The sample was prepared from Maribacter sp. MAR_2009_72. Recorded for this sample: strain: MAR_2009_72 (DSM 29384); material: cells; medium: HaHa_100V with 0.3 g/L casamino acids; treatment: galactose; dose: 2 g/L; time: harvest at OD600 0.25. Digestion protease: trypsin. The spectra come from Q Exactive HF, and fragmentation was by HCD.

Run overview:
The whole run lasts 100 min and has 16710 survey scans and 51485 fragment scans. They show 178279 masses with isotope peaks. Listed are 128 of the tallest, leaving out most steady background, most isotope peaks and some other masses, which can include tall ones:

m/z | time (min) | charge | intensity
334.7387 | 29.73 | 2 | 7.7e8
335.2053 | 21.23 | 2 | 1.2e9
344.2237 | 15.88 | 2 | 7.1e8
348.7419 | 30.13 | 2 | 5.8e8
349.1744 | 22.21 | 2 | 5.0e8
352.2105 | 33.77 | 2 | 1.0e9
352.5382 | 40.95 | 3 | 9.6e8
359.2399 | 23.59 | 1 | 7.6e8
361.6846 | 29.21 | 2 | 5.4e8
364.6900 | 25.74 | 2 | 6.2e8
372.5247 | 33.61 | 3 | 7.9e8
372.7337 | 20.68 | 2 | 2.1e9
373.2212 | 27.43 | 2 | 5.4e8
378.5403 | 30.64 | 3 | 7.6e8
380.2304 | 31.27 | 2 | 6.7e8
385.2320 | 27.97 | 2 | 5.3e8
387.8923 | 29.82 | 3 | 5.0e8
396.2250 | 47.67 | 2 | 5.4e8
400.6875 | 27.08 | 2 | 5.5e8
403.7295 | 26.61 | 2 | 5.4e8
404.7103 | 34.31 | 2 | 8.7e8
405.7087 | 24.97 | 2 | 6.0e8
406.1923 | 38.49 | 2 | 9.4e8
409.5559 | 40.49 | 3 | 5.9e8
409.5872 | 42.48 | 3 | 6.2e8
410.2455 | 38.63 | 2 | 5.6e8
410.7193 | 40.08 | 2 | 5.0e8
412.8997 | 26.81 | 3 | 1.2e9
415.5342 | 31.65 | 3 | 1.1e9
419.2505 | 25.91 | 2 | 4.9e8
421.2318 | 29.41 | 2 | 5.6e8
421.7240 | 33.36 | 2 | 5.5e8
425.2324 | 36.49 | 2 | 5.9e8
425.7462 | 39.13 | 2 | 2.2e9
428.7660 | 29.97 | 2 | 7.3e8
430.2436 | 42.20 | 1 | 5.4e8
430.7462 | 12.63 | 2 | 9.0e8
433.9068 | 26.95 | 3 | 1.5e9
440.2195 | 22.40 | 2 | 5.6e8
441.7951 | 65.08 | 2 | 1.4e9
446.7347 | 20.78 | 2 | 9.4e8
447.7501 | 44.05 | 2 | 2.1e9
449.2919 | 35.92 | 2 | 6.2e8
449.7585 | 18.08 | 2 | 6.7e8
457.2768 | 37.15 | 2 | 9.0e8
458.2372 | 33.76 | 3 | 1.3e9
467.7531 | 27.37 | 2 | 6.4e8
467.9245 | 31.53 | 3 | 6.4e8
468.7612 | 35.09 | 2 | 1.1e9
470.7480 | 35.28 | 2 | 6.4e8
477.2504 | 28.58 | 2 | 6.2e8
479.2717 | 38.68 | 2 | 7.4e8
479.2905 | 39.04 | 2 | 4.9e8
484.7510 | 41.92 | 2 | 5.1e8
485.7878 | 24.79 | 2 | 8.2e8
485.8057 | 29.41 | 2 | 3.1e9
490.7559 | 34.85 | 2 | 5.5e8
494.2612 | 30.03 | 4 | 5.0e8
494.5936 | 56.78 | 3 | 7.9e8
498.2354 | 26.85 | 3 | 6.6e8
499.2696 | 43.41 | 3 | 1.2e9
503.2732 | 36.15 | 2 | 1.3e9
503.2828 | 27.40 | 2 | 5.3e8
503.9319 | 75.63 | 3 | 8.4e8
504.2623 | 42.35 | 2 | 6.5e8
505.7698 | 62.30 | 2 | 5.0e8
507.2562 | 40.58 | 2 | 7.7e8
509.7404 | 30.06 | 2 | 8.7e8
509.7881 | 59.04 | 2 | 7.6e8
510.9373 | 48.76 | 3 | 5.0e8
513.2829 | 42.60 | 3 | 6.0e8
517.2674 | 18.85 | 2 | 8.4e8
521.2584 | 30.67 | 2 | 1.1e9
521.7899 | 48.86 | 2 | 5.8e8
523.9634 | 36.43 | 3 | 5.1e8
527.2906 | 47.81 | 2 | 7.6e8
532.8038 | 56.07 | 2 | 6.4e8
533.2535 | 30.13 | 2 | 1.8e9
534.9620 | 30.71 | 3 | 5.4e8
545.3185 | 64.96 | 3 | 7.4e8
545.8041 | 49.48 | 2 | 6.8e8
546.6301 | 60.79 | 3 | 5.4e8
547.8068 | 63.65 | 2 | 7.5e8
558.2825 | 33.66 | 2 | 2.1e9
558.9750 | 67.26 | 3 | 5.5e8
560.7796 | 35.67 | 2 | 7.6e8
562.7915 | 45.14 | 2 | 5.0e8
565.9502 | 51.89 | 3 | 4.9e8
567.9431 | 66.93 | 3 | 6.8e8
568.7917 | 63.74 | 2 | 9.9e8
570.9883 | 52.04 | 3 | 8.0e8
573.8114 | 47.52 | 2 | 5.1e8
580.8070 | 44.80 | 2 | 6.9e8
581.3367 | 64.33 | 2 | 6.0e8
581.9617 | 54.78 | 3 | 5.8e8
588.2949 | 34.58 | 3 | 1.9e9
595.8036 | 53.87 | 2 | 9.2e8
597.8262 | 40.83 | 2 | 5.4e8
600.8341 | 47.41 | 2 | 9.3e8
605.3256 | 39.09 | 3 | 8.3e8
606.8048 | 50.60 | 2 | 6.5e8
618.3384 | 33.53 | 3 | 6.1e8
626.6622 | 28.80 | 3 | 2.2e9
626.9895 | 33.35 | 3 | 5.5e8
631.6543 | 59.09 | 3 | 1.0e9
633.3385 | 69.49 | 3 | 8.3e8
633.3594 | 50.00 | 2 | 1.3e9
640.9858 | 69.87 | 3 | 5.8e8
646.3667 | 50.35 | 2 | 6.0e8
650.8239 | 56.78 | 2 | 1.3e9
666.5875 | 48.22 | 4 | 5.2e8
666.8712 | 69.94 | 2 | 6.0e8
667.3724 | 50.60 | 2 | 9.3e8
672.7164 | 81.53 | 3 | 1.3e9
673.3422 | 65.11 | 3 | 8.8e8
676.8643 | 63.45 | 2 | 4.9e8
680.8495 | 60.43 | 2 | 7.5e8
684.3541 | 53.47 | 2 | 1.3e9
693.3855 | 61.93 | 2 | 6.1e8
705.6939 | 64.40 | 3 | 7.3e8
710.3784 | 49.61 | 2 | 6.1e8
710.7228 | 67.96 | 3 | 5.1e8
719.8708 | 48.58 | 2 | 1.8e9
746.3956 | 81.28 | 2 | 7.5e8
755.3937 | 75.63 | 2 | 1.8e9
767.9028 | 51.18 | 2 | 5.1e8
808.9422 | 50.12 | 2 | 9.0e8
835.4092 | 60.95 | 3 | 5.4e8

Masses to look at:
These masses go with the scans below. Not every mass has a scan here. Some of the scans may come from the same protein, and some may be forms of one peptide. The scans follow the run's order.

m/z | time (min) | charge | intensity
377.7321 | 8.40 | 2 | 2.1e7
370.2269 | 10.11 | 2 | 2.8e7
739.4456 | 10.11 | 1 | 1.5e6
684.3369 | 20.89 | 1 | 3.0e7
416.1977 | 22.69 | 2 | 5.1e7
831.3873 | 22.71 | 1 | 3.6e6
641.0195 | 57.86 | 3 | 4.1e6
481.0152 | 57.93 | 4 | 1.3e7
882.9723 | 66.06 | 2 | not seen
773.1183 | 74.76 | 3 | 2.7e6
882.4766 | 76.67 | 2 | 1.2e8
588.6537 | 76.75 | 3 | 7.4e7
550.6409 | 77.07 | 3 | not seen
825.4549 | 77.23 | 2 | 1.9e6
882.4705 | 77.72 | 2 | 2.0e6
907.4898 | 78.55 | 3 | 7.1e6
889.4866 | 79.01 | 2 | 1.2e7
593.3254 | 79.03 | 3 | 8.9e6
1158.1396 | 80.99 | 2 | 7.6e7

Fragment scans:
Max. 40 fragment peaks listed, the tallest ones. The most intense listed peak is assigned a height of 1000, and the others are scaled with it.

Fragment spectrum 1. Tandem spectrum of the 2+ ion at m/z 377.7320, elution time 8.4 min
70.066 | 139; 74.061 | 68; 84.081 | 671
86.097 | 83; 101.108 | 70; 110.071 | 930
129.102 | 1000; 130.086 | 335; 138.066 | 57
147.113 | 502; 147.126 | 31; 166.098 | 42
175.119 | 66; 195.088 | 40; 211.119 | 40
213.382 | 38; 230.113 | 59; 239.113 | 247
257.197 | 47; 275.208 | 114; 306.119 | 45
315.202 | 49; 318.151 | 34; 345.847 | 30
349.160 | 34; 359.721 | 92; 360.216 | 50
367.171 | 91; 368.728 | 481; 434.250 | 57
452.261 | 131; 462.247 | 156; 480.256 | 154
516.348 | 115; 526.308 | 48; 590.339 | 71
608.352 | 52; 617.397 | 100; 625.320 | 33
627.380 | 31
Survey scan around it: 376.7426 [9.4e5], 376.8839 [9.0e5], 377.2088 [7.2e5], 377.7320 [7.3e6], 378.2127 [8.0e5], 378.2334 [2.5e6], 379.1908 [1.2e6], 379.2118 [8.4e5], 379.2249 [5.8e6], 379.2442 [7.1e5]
Peak identities: 74.061 imm T, 84.081 imm K-NH3, 86.097 imm L/I, 101.108 imm K, 110.071 imm H, 129.102 y1-H2O, 130.086 y1-NH3, 147.113 y1, 211.119 a2, 230.113 internal TAG, 239.113 b2, 257.197 y2-H2O, 275.208 y2, 349.160 b4-H2O, 367.171 b4, 368.728 precursor-H2O 2+, 452.261 a5, 462.247 b5-H2O, 480.256 b5, 516.348 y5, 590.339 b6-H2O, 608.352 b6, 617.397 y6
Assignment: HTAGIKK [0.98]
From: chorismate mutase (SAMN05192540_0382, A0A1H4JHV5, Maribacter dokdonensis)

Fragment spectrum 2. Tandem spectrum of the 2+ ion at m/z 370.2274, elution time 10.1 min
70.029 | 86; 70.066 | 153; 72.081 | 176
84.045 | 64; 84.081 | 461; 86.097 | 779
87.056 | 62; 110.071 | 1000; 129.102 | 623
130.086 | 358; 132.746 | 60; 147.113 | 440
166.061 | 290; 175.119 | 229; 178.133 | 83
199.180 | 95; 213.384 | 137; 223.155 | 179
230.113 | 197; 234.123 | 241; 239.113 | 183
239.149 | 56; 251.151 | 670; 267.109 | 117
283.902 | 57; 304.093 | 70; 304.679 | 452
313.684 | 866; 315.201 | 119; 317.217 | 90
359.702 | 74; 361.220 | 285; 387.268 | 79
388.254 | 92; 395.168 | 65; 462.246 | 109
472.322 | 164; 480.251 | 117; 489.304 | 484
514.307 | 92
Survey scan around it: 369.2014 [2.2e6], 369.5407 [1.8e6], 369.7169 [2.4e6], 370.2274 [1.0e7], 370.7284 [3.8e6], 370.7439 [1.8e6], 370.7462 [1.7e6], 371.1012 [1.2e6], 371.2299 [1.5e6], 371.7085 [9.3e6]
Peak identities: 84.081 imm K-NH3, 86.097 imm L/I, 110.071 imm H, 129.102 y1-H2O, 130.086 y1-NH3, 147.113 y1, 223.155 a2, 230.113 internal TAG, 239.113 internal HT, 251.151 b2, 304.679 y6-H2O 2+, 313.684 y6 2+, 317.217 y3, 361.220 precursor-H2O 2+, 388.254 y4, 462.246 b5-H2O, 480.251 b5, 489.304 y5
Assignment: LHTAGIK [0.95]
From: chorismate mutase (SAMN05192540_0382, A0A1H4JHV5, Maribacter dokdonensis)

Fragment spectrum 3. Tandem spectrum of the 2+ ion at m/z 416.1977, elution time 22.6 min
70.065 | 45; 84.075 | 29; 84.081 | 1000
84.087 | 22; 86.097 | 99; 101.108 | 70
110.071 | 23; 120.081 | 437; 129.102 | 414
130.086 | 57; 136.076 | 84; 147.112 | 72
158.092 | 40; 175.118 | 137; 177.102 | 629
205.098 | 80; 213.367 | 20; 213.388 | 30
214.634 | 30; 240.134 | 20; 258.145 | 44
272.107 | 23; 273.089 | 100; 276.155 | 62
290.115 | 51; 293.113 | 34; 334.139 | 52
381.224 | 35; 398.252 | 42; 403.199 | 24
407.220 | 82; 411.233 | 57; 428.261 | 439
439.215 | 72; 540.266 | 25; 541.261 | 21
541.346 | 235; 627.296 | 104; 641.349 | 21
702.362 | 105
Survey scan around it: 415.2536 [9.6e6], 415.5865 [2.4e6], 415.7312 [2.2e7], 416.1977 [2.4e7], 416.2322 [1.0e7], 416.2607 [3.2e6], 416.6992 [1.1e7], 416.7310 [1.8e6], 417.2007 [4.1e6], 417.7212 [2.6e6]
Peak identities: 84.081 imm K-NH3, 101.108 imm K, 120.081 imm F, 129.102 y1-H2O, 130.086 y1-NH3, 136.076 imm Y, 147.112 y1, 177.102 a2, 205.098 b2, 258.145 y2-H2O, 276.155 y2, 439.215 y3, 540.266 y4, 627.296 y5
Assignment: GFSTYEK [0.99]
From: chorismate mutase (SAMN05192540_0382, A0A1H4JHV5, Maribacter dokdonensis)

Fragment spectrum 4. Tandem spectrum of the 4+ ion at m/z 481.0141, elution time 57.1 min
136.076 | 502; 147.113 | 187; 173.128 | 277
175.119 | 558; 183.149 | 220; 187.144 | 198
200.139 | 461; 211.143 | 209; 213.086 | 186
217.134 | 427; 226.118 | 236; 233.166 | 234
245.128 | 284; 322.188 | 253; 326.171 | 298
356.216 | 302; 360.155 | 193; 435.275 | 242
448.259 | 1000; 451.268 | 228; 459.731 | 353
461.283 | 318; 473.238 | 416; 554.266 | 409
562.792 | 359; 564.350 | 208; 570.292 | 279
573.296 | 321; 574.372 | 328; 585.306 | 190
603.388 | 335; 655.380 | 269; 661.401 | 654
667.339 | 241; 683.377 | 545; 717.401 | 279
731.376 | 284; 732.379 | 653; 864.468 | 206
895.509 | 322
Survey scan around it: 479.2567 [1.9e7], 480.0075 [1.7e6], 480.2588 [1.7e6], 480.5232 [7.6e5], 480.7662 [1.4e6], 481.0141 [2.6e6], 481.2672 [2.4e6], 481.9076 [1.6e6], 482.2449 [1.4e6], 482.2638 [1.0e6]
Peak identities: 175.119 y1, 183.149 internal LP-CO, 211.143 internal LP, 213.086 internal PD, 217.134 a2, 245.128 b2, 326.171 internal PDL, 356.216 y6 2+, 360.155 b3, 448.259 y8 2+, 461.283 y4, 473.238 b4, 562.792 y10 2+, 570.292 b5, 574.372 y5, 655.380 a6, 683.377 b6, 864.468 b16-H2O 2+, 895.509 y8
Assignment: FPDLPLINDPSHITGKR isolated at M+1 [0.99]
From: chorismate mutase (SAMN05192540_0382, A0A1H4JHV5, Maribacter dokdonensis)

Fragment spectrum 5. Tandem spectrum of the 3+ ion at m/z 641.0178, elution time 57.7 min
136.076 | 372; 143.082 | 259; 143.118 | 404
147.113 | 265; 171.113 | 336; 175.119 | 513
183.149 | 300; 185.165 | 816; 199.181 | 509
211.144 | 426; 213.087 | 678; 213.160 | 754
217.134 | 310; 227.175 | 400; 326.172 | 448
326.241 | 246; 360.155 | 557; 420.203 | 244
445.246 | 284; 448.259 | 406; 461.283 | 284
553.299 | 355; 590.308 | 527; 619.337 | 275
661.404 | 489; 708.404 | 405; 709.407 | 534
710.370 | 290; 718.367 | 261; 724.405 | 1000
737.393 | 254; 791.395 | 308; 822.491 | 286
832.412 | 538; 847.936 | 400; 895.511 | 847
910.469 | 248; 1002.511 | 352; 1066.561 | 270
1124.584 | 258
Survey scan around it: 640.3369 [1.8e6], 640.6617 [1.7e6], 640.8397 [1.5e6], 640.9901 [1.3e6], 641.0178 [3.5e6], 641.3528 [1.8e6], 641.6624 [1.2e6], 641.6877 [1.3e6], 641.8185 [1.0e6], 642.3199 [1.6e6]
Peak identities: 175.119 y1, 217.134 a2, 326.172 internal PDL, 360.155 b3, 448.259 y8 2+, 461.283 y4, 553.299 internal PLIND, 619.337 y11 2+, 724.405 y13 2+, 895.511 y8, 1124.584 y10
Assignment: FPDLPLINDPSHITGKR isolated at M+1 [0.90]
From: chorismate mutase (SAMN05192540_0382, A0A1H4JHV5, Maribacter dokdonensis)

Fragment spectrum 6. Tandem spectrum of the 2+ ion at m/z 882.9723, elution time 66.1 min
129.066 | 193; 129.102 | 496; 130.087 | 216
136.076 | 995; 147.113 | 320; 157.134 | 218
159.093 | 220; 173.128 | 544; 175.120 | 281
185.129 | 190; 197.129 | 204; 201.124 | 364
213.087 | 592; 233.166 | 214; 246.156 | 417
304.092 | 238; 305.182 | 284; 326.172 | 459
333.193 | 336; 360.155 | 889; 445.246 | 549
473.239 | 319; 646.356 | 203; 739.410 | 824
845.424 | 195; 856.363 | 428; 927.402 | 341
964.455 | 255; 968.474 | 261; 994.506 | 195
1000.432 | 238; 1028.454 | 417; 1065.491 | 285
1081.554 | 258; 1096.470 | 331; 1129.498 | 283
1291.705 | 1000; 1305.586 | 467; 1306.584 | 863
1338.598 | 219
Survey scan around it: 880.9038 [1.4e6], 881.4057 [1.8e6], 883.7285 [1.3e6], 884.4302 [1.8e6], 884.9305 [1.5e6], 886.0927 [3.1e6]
Peak identities: 129.102 y1-H2O, 130.087 y1-NH3, 147.113 y1, 305.182 y3, 326.172 internal PDL, 360.155 b3, 445.246 a4, 473.239 b4, 646.356 y12 2+, 739.410 y7, 968.474 y9, 1081.554 y10, 1291.705 y12
Assignment: FPDLPLINDPSHITGK isolated at M+1 [0.90]
From: chorismate mutase (SAMN05192540_0382, A0A1H4JHV5, Maribacter dokdonensis)

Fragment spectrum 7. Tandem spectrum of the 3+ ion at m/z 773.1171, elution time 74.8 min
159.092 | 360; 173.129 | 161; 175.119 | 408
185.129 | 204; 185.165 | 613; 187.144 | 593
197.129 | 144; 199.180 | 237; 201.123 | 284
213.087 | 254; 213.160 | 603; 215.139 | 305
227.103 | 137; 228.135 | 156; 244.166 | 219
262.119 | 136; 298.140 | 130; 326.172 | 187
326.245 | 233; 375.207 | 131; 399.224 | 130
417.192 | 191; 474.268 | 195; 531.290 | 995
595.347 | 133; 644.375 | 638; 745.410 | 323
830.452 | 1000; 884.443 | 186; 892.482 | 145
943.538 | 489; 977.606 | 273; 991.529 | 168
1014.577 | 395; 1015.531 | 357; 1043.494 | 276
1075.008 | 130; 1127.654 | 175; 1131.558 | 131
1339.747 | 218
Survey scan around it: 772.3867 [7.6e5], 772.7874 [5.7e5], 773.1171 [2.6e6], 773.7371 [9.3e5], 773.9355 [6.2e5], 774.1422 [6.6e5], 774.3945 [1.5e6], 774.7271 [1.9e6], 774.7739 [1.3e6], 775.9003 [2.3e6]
Peak identities: 159.092 imm W, 175.119 y1, 185.129 internal LA, 185.165 a2, 197.129 internal PV, 213.087 internal PD, 213.160 b2, 228.135 internal LGG, 326.172 internal PDL, 326.245 b3, 474.268 y4, 531.290 y5, 595.347 b11 2+, 644.375 y6, 830.452 y7, 943.538 y8, 977.606 b9, 1014.577 y9, 1127.654 y10, 1339.747 y12
Assignment: IVLVKNPVNPDLALWLGGIER isolated at M+1 [0.95]
From: chorismate mutase (SAMN05192540_0382, A0A1H4JHV5, Maribacter dokdonensis)

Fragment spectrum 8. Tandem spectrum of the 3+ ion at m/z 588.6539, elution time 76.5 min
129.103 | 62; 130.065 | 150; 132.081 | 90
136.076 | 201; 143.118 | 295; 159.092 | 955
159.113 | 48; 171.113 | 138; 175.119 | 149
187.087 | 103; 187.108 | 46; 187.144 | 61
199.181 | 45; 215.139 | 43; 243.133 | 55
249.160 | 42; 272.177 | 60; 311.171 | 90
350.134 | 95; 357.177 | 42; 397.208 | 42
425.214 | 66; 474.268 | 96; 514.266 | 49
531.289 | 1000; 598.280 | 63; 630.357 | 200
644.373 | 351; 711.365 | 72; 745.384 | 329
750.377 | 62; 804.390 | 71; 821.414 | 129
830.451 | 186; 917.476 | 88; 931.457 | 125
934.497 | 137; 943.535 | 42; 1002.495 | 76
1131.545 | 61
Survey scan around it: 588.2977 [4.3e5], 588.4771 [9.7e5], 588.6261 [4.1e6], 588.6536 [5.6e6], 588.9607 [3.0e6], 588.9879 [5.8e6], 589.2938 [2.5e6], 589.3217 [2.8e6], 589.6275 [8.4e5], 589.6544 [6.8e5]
Peak identities: 143.118 internal LG-CO, 159.092 imm W, 171.113 internal LG, 175.119 y1, 215.139 internal IE-CO, 243.133 internal IE, 311.171 b3, 357.177 internal GGIE, 397.208 internal PDLA, 425.214 b4, 474.268 y4, 514.266 y5-NH3, 531.289 y5, 644.373 y6, 750.377 b7, 804.390 b8-NH3, 821.414 b8, 830.451 y7, 917.476 b9-NH3, 934.497 b9, 943.535 y8
Assignment: NPVNPDLALWLGGIER [0.99]
From: chorismate mutase (SAMN05192540_0382, A0A1H4JHV5, Maribacter dokdonensis)

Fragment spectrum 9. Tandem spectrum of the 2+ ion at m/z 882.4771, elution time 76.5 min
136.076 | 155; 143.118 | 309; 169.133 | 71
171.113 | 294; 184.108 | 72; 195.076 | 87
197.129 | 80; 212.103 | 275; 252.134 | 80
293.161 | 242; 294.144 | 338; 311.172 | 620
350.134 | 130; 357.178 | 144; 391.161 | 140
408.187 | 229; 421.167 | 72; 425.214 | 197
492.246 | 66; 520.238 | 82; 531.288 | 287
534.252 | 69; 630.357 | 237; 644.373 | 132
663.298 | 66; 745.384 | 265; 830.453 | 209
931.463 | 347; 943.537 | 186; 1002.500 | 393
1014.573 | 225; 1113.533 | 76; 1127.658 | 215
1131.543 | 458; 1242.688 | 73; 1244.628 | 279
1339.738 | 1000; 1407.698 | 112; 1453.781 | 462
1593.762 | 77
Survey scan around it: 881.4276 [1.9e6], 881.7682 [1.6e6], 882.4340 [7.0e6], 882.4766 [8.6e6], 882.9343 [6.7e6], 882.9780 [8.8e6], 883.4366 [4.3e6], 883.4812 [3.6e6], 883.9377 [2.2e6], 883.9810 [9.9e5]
The same neutral mass as scan 8, at another charge and at about the same time. Recurring here: scan 8's b3, b4, y5, y6, y7 and y8.
Peak identities: 169.133 internal PV-CO, 184.108 a2, 195.076 b2-NH3, 197.129 internal PV, 212.103 b2, 293.161 b3-H2O, 294.144 b3-NH3, 311.172 b3, 408.187 b4-NH3, 425.214 b4, 531.288 y5, 644.373 y6, 830.453 y7, 943.537 y8, 1014.573 y9, 1127.658 y10, 1242.688 y11, 1339.738 y12, 1453.781 y13
Assignment: NPVNPDLALWLGGIER [0.99]
From: chorismate mutase (SAMN05192540_0382, A0A1H4JHV5, Maribacter dokdonensis)
Apparently also in the isolation window: AVADYLEAWDVNREI/2 at m/z 882.43, with 171.113 b2, 357.178 b4, 520.238 b5, 630.357 y5, 745.384 y6, 931.463 y7, 1002.500 y8, 1131.543 y9, 1244.628 y10, 1407.698 y11, 1593.762 y13

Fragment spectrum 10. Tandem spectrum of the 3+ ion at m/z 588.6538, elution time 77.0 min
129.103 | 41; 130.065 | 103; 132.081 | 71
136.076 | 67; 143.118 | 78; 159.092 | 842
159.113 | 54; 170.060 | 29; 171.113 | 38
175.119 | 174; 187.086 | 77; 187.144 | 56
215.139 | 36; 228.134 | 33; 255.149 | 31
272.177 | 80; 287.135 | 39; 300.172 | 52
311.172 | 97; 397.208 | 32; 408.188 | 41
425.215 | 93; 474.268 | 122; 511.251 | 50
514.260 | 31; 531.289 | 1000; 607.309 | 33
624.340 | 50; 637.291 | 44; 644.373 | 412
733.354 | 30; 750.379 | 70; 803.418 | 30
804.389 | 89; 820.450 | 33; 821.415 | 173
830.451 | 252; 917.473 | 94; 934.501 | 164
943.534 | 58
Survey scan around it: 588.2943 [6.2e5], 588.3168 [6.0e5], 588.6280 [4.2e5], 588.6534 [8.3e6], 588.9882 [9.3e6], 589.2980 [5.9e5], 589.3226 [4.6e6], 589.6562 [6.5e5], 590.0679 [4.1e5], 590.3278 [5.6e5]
The same neutral mass as scan 9, in a different charge state and at about the same time. Shared peaks include scan 9's b3, b4, y5, y6, y7 and y8.
Peak identities: 143.118 internal LG-CO, 159.092 imm W, 171.113 internal LG, 175.119 y1, 228.134 internal LGG, 272.177 internal LW-CO, 287.135 y2-NH3, 300.172 internal LW, 311.172 b3, 397.208 internal PDLA, 408.188 b4-NH3, 425.215 b4, 474.268 y4, 514.260 y5-NH3, 531.289 y5, 637.291 b6, 644.373 y6, 733.354 b7-NH3, 750.379 b7, 804.389 b8-NH3, 821.415 b8, 830.451 y7, 917.473 b9-NH3, 934.501 b9, 943.534 y8
Assignment: NPVNPDLALWLGGIER [0.99]
From: chorismate mutase (SAMN05192540_0382, A0A1H4JHV5, Maribacter dokdonensis)

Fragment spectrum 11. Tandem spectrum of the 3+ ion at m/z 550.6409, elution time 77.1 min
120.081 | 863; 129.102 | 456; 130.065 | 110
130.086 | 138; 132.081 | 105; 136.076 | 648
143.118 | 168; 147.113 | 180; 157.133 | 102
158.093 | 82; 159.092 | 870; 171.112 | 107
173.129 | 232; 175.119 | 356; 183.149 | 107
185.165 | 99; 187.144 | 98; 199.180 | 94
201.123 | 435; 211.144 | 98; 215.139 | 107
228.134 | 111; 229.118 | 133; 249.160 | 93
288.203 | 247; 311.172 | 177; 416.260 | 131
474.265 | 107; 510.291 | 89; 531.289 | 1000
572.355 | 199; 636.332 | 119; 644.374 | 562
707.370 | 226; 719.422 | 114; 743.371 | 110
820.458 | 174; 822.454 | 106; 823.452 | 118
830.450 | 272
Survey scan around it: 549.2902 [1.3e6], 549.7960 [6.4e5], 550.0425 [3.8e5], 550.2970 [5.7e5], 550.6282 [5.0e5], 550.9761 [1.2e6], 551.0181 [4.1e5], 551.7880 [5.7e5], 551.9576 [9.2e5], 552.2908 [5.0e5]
Relative to scan 10, this peptide measures about 114.04 Da lighter. Shared peaks include scan 10's y1, y4, y5, y6 and y7. Moved by the same mass: that scan's b4 to 311.172 (b3 here), b7 to 636.332 (b6 here), b8 to 707.370 (b7 here), b9 to 820.458 (b8 here).
Peak identities: 143.118 internal LG-CO, 158.093 y1-NH3, 159.092 imm W, 171.112 internal LG, 175.119 y1, 201.123 internal DL-CO, 228.134 internal LGG, 229.118 internal DL, 311.172 b3, 474.265 y4, 510.291 internal PDLAL, 531.289 y5, 636.332 b6, 644.374 y6, 707.370 b7, 820.458 b8, 830.450 y7
Assignment: PVNPDLALWLGGIER [0.99]
From: chorismate mutase (SAMN05192540_0382, A0A1H4JHV5, Maribacter dokdonensis)

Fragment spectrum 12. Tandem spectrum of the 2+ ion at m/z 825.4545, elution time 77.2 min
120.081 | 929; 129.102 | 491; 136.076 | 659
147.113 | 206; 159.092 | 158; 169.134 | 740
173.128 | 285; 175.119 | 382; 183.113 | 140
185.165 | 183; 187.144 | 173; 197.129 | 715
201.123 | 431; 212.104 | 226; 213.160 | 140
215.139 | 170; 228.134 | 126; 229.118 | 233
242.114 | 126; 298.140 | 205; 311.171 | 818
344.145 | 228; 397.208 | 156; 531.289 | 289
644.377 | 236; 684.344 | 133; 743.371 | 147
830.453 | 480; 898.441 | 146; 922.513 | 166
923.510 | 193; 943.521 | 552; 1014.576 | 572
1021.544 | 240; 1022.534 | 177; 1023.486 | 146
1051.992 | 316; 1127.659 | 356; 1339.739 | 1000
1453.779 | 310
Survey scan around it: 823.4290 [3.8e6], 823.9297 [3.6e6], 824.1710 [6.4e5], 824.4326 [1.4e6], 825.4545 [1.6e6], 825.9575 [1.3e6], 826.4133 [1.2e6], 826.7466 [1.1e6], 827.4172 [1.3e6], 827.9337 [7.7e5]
Same neutral mass as scan 11, in a different charge state and at about the same time. Recurring here: that scan's b3, y1, y5, y6 and y7.
Peak identities: 159.092 imm W, 169.134 a2, 175.119 y1, 197.129 b2, 201.123 internal DL-CO, 212.104 internal NP, 228.134 internal LGG, 229.118 internal DL, 311.171 b3, 397.208 internal PDLA, 531.289 y5, 644.377 y6, 830.453 y7, 1014.576 y9, 1127.659 y10, 1339.739 y12, 1453.779 y13
Assignment: PVNPDLALWLGGIER [0.99]
From: chorismate mutase (SAMN05192540_0382, A0A1H4JHV5, Maribacter dokdonensis)

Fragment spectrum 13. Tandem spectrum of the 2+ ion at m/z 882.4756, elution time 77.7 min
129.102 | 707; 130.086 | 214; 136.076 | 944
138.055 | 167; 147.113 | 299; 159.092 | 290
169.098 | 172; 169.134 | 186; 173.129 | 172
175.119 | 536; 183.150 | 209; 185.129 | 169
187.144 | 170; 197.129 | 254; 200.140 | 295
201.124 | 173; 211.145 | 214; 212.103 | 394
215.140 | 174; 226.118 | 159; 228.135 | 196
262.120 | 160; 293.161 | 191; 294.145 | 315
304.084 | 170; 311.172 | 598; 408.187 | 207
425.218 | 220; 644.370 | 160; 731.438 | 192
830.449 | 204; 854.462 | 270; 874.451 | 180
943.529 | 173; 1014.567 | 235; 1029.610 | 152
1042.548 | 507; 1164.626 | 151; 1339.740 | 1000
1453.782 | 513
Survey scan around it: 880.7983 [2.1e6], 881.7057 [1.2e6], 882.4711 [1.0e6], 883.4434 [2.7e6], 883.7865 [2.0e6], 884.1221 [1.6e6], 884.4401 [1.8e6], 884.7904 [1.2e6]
The same neutral mass as scan 10, in a different charge state. Recurring here: scan 10's b3, b4, y1, y6, y7 and y8.
Peak identities: 159.092 imm W, 169.134 internal PV-CO, 175.119 y1, 185.129 internal LA, 197.129 internal PV, 212.103 b2, 228.135 internal LGG, 293.161 b3-H2O, 294.145 b3-NH3, 311.172 b3, 408.187 b4-NH3, 425.218 b4, 644.370 y6, 830.449 y7, 943.529 y8, 1014.567 y9, 1339.740 y12, 1453.782 y13
Assignment: NPVNPDLALWLGGIER [0.99]
From: chorismate mutase (SAMN05192540_0382, A0A1H4JHV5, Maribacter dokdonensis)

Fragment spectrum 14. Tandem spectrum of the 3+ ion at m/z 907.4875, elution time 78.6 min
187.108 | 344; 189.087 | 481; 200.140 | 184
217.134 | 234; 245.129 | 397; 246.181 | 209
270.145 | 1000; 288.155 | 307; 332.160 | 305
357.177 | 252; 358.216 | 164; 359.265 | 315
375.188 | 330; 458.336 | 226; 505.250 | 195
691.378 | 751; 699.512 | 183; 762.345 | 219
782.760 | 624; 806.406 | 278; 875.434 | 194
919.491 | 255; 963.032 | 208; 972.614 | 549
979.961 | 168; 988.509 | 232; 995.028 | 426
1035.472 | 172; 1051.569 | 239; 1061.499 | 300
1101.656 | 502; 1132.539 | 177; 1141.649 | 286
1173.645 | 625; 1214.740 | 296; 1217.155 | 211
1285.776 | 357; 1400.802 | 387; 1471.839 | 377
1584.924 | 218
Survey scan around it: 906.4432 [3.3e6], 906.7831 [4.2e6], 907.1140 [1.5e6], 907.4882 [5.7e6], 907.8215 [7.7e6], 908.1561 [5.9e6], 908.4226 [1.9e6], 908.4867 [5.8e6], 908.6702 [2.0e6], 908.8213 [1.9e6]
Peak identities: 187.108 internal VS, 189.087 b2, 217.134 internal PF-CO, 245.129 internal PF, 246.181 y2, 270.145 b3-H2O, 288.155 b3, 332.160 internal SPF, 357.177 b4-H2O, 359.265 y3, 375.188 b4, 458.336 y4, 505.250 internal PFIM[+15.9949], 699.512 y6, 963.032 y18-CH4SO 2+, 972.614 y9, 995.028 y18 2+, 1051.569 y19 2+, 1101.656 y10, 1173.645 y21 2+, 1214.740 y11, 1217.155 y22 2+, 1285.776 y12, 1400.802 y13, 1471.839 y14, 1584.924 y15
Assignment: STVSPFIM[+15.9949]QELADALEGTDKIVLVK [0.99]
From: chorismate mutase (SAMN05192540_0382, A0A1H4JHV5, Maribacter dokdonensis)

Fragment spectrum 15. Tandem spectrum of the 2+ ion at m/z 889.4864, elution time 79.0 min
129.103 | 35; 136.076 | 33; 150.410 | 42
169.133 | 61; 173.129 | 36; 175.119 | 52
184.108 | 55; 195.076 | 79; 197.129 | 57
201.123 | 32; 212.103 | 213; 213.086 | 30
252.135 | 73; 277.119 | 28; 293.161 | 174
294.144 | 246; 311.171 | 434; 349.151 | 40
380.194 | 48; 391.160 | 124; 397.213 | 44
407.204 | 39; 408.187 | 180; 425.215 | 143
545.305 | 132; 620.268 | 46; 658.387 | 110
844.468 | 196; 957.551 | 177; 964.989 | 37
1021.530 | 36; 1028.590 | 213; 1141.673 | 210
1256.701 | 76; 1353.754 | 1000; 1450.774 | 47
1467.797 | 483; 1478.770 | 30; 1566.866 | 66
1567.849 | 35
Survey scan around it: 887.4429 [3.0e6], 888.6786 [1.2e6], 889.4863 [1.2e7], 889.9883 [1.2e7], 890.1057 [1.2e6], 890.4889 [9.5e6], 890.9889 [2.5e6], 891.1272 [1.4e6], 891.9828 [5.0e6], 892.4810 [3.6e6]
Relative to scan 8, the neutral mass is about 14.02 Da heavier. Shared peaks include scan 8's b3, b4 and y1. Shifted by that mass: scan 8's y5 to 545.305, y6 to 658.387, y7 to 844.468, y8 to 957.551.
Peak identities: 169.133 internal PV-CO, 175.119 y1, 184.108 a2, 195.076 b2-NH3, 197.129 internal PV, 212.103 b2, 213.086 internal PD, 293.161 b3-H2O, 294.144 b3-NH3, 311.171 b3, 407.204 b4-H2O, 408.187 b4-NH3, 425.215 b4, 545.305 y5, 620.268 b6-NH3, 658.387 y6, 844.468 y7, 957.551 y8, 1028.590 y9, 1141.673 y10, 1256.701 y11, 1353.754 y12, 1450.774 y13-NH3, 1467.797 y13, 1566.866 y14
Assignment: NPVNPDLALWLGGIE[+14.0157]R [0.85]
From: chorismate mutase (SAMN05192540_0382, A0A1H4JHV5, Maribacter dokdonensis)

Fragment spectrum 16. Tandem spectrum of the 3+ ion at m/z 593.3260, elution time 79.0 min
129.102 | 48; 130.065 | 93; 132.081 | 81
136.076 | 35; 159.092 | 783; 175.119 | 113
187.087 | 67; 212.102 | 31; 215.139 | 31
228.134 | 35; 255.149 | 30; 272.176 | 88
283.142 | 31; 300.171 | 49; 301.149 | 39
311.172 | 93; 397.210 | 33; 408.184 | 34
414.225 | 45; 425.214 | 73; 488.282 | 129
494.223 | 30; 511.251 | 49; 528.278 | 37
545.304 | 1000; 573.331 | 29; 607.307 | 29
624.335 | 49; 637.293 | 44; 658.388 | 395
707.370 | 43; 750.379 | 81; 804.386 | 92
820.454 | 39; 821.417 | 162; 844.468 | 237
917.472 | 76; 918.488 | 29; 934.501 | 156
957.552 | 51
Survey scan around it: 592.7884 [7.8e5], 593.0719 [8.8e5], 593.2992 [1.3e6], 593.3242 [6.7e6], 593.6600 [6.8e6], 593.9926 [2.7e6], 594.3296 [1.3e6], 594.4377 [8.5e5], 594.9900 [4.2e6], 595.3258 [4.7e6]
Same neutral mass as scan 15, in a different charge state and at about the same time. The peaks in common include that scan's b2, b3, b4, y1, y5, y6, y7 and y8.
Peak identities: 159.092 imm W, 175.119 y1, 212.102 b2, 228.134 internal LGG, 300.171 y2-H2O, 301.149 y2-NH3, 311.172 b3, 397.210 internal PDLA, 408.184 b4-NH3, 414.225 y7-NH3 2+, 425.214 b4, 488.282 y4, 528.278 y5-NH3, 545.304 y5, 637.293 b6, 658.388 y6, 750.379 b7, 804.386 b8-NH3, 821.417 b8, 844.468 y7, 917.472 b9-NH3, 934.501 b9, 957.552 y8
Assignment: NPVNPDLALWLGGIE[+14.0157]R [0.90]
From: chorismate mutase (SAMN05192540_0382, A0A1H4JHV5, Maribacter dokdonensis)

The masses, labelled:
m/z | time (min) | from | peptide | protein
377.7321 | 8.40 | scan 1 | HTAGIKK | chorismate mutase (A0A1H4JHV5)
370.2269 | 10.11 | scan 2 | LHTAGIK | chorismate mutase (A0A1H4JHV5)
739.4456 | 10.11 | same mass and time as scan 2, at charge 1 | LHTAGIK | chorismate mutase (A0A1H4JHV5)
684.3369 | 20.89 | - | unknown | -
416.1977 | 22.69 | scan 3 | GFSTYEK | chorismate mutase (A0A1H4JHV5)
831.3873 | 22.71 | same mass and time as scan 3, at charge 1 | GFSTYEK | chorismate mutase (A0A1H4JHV5)
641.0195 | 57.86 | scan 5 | FPDLPLINDPSHITGKR isolated at M+1 | chorismate mutase (A0A1H4JHV5)
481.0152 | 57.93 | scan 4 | FPDLPLINDPSHITGKR isolated at M+1 | chorismate mutase (A0A1H4JHV5)
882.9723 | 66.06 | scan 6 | FPDLPLINDPSHITGK isolated at M+1 | chorismate mutase (A0A1H4JHV5)
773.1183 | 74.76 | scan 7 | IVLVKNPVNPDLALWLGGIER isolated at M+1 | chorismate mutase (A0A1H4JHV5)
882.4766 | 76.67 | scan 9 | NPVNPDLALWLGGIER | chorismate mutase (A0A1H4JHV5)
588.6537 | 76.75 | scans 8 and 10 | NPVNPDLALWLGGIER | chorismate mutase (A0A1H4JHV5)
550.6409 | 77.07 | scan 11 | PVNPDLALWLGGIER | chorismate mutase (A0A1H4JHV5)
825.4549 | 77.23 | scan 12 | PVNPDLALWLGGIER | chorismate mutase (A0A1H4JHV5)
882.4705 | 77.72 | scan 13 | NPVNPDLALWLGGIER | chorismate mutase (A0A1H4JHV5)
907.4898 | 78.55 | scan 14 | STVSPFIM[+15.9949]QELADALEGTDKIVLVK | chorismate mutase (A0A1H4JHV5)
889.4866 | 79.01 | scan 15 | NPVNPDLALWLGGIE[+14.0157]R | chorismate mutase (A0A1H4JHV5)
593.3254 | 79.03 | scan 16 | NPVNPDLALWLGGIE[+14.0157]R | chorismate mutase (A0A1H4JHV5)
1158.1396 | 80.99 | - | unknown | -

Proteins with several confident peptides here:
- Scans 1, 2, 3, 4, 5, 6, 7, 8, 9, 10, 11, 12, 13, 14, 15 and 16: 9 peptides of chorismate mutase (SAMN05192540_0382, A0A1H4JHV5, Maribacter dokdonensis). These scans cover residues 112-160, 167-173 and 192-208 of its 360 residues.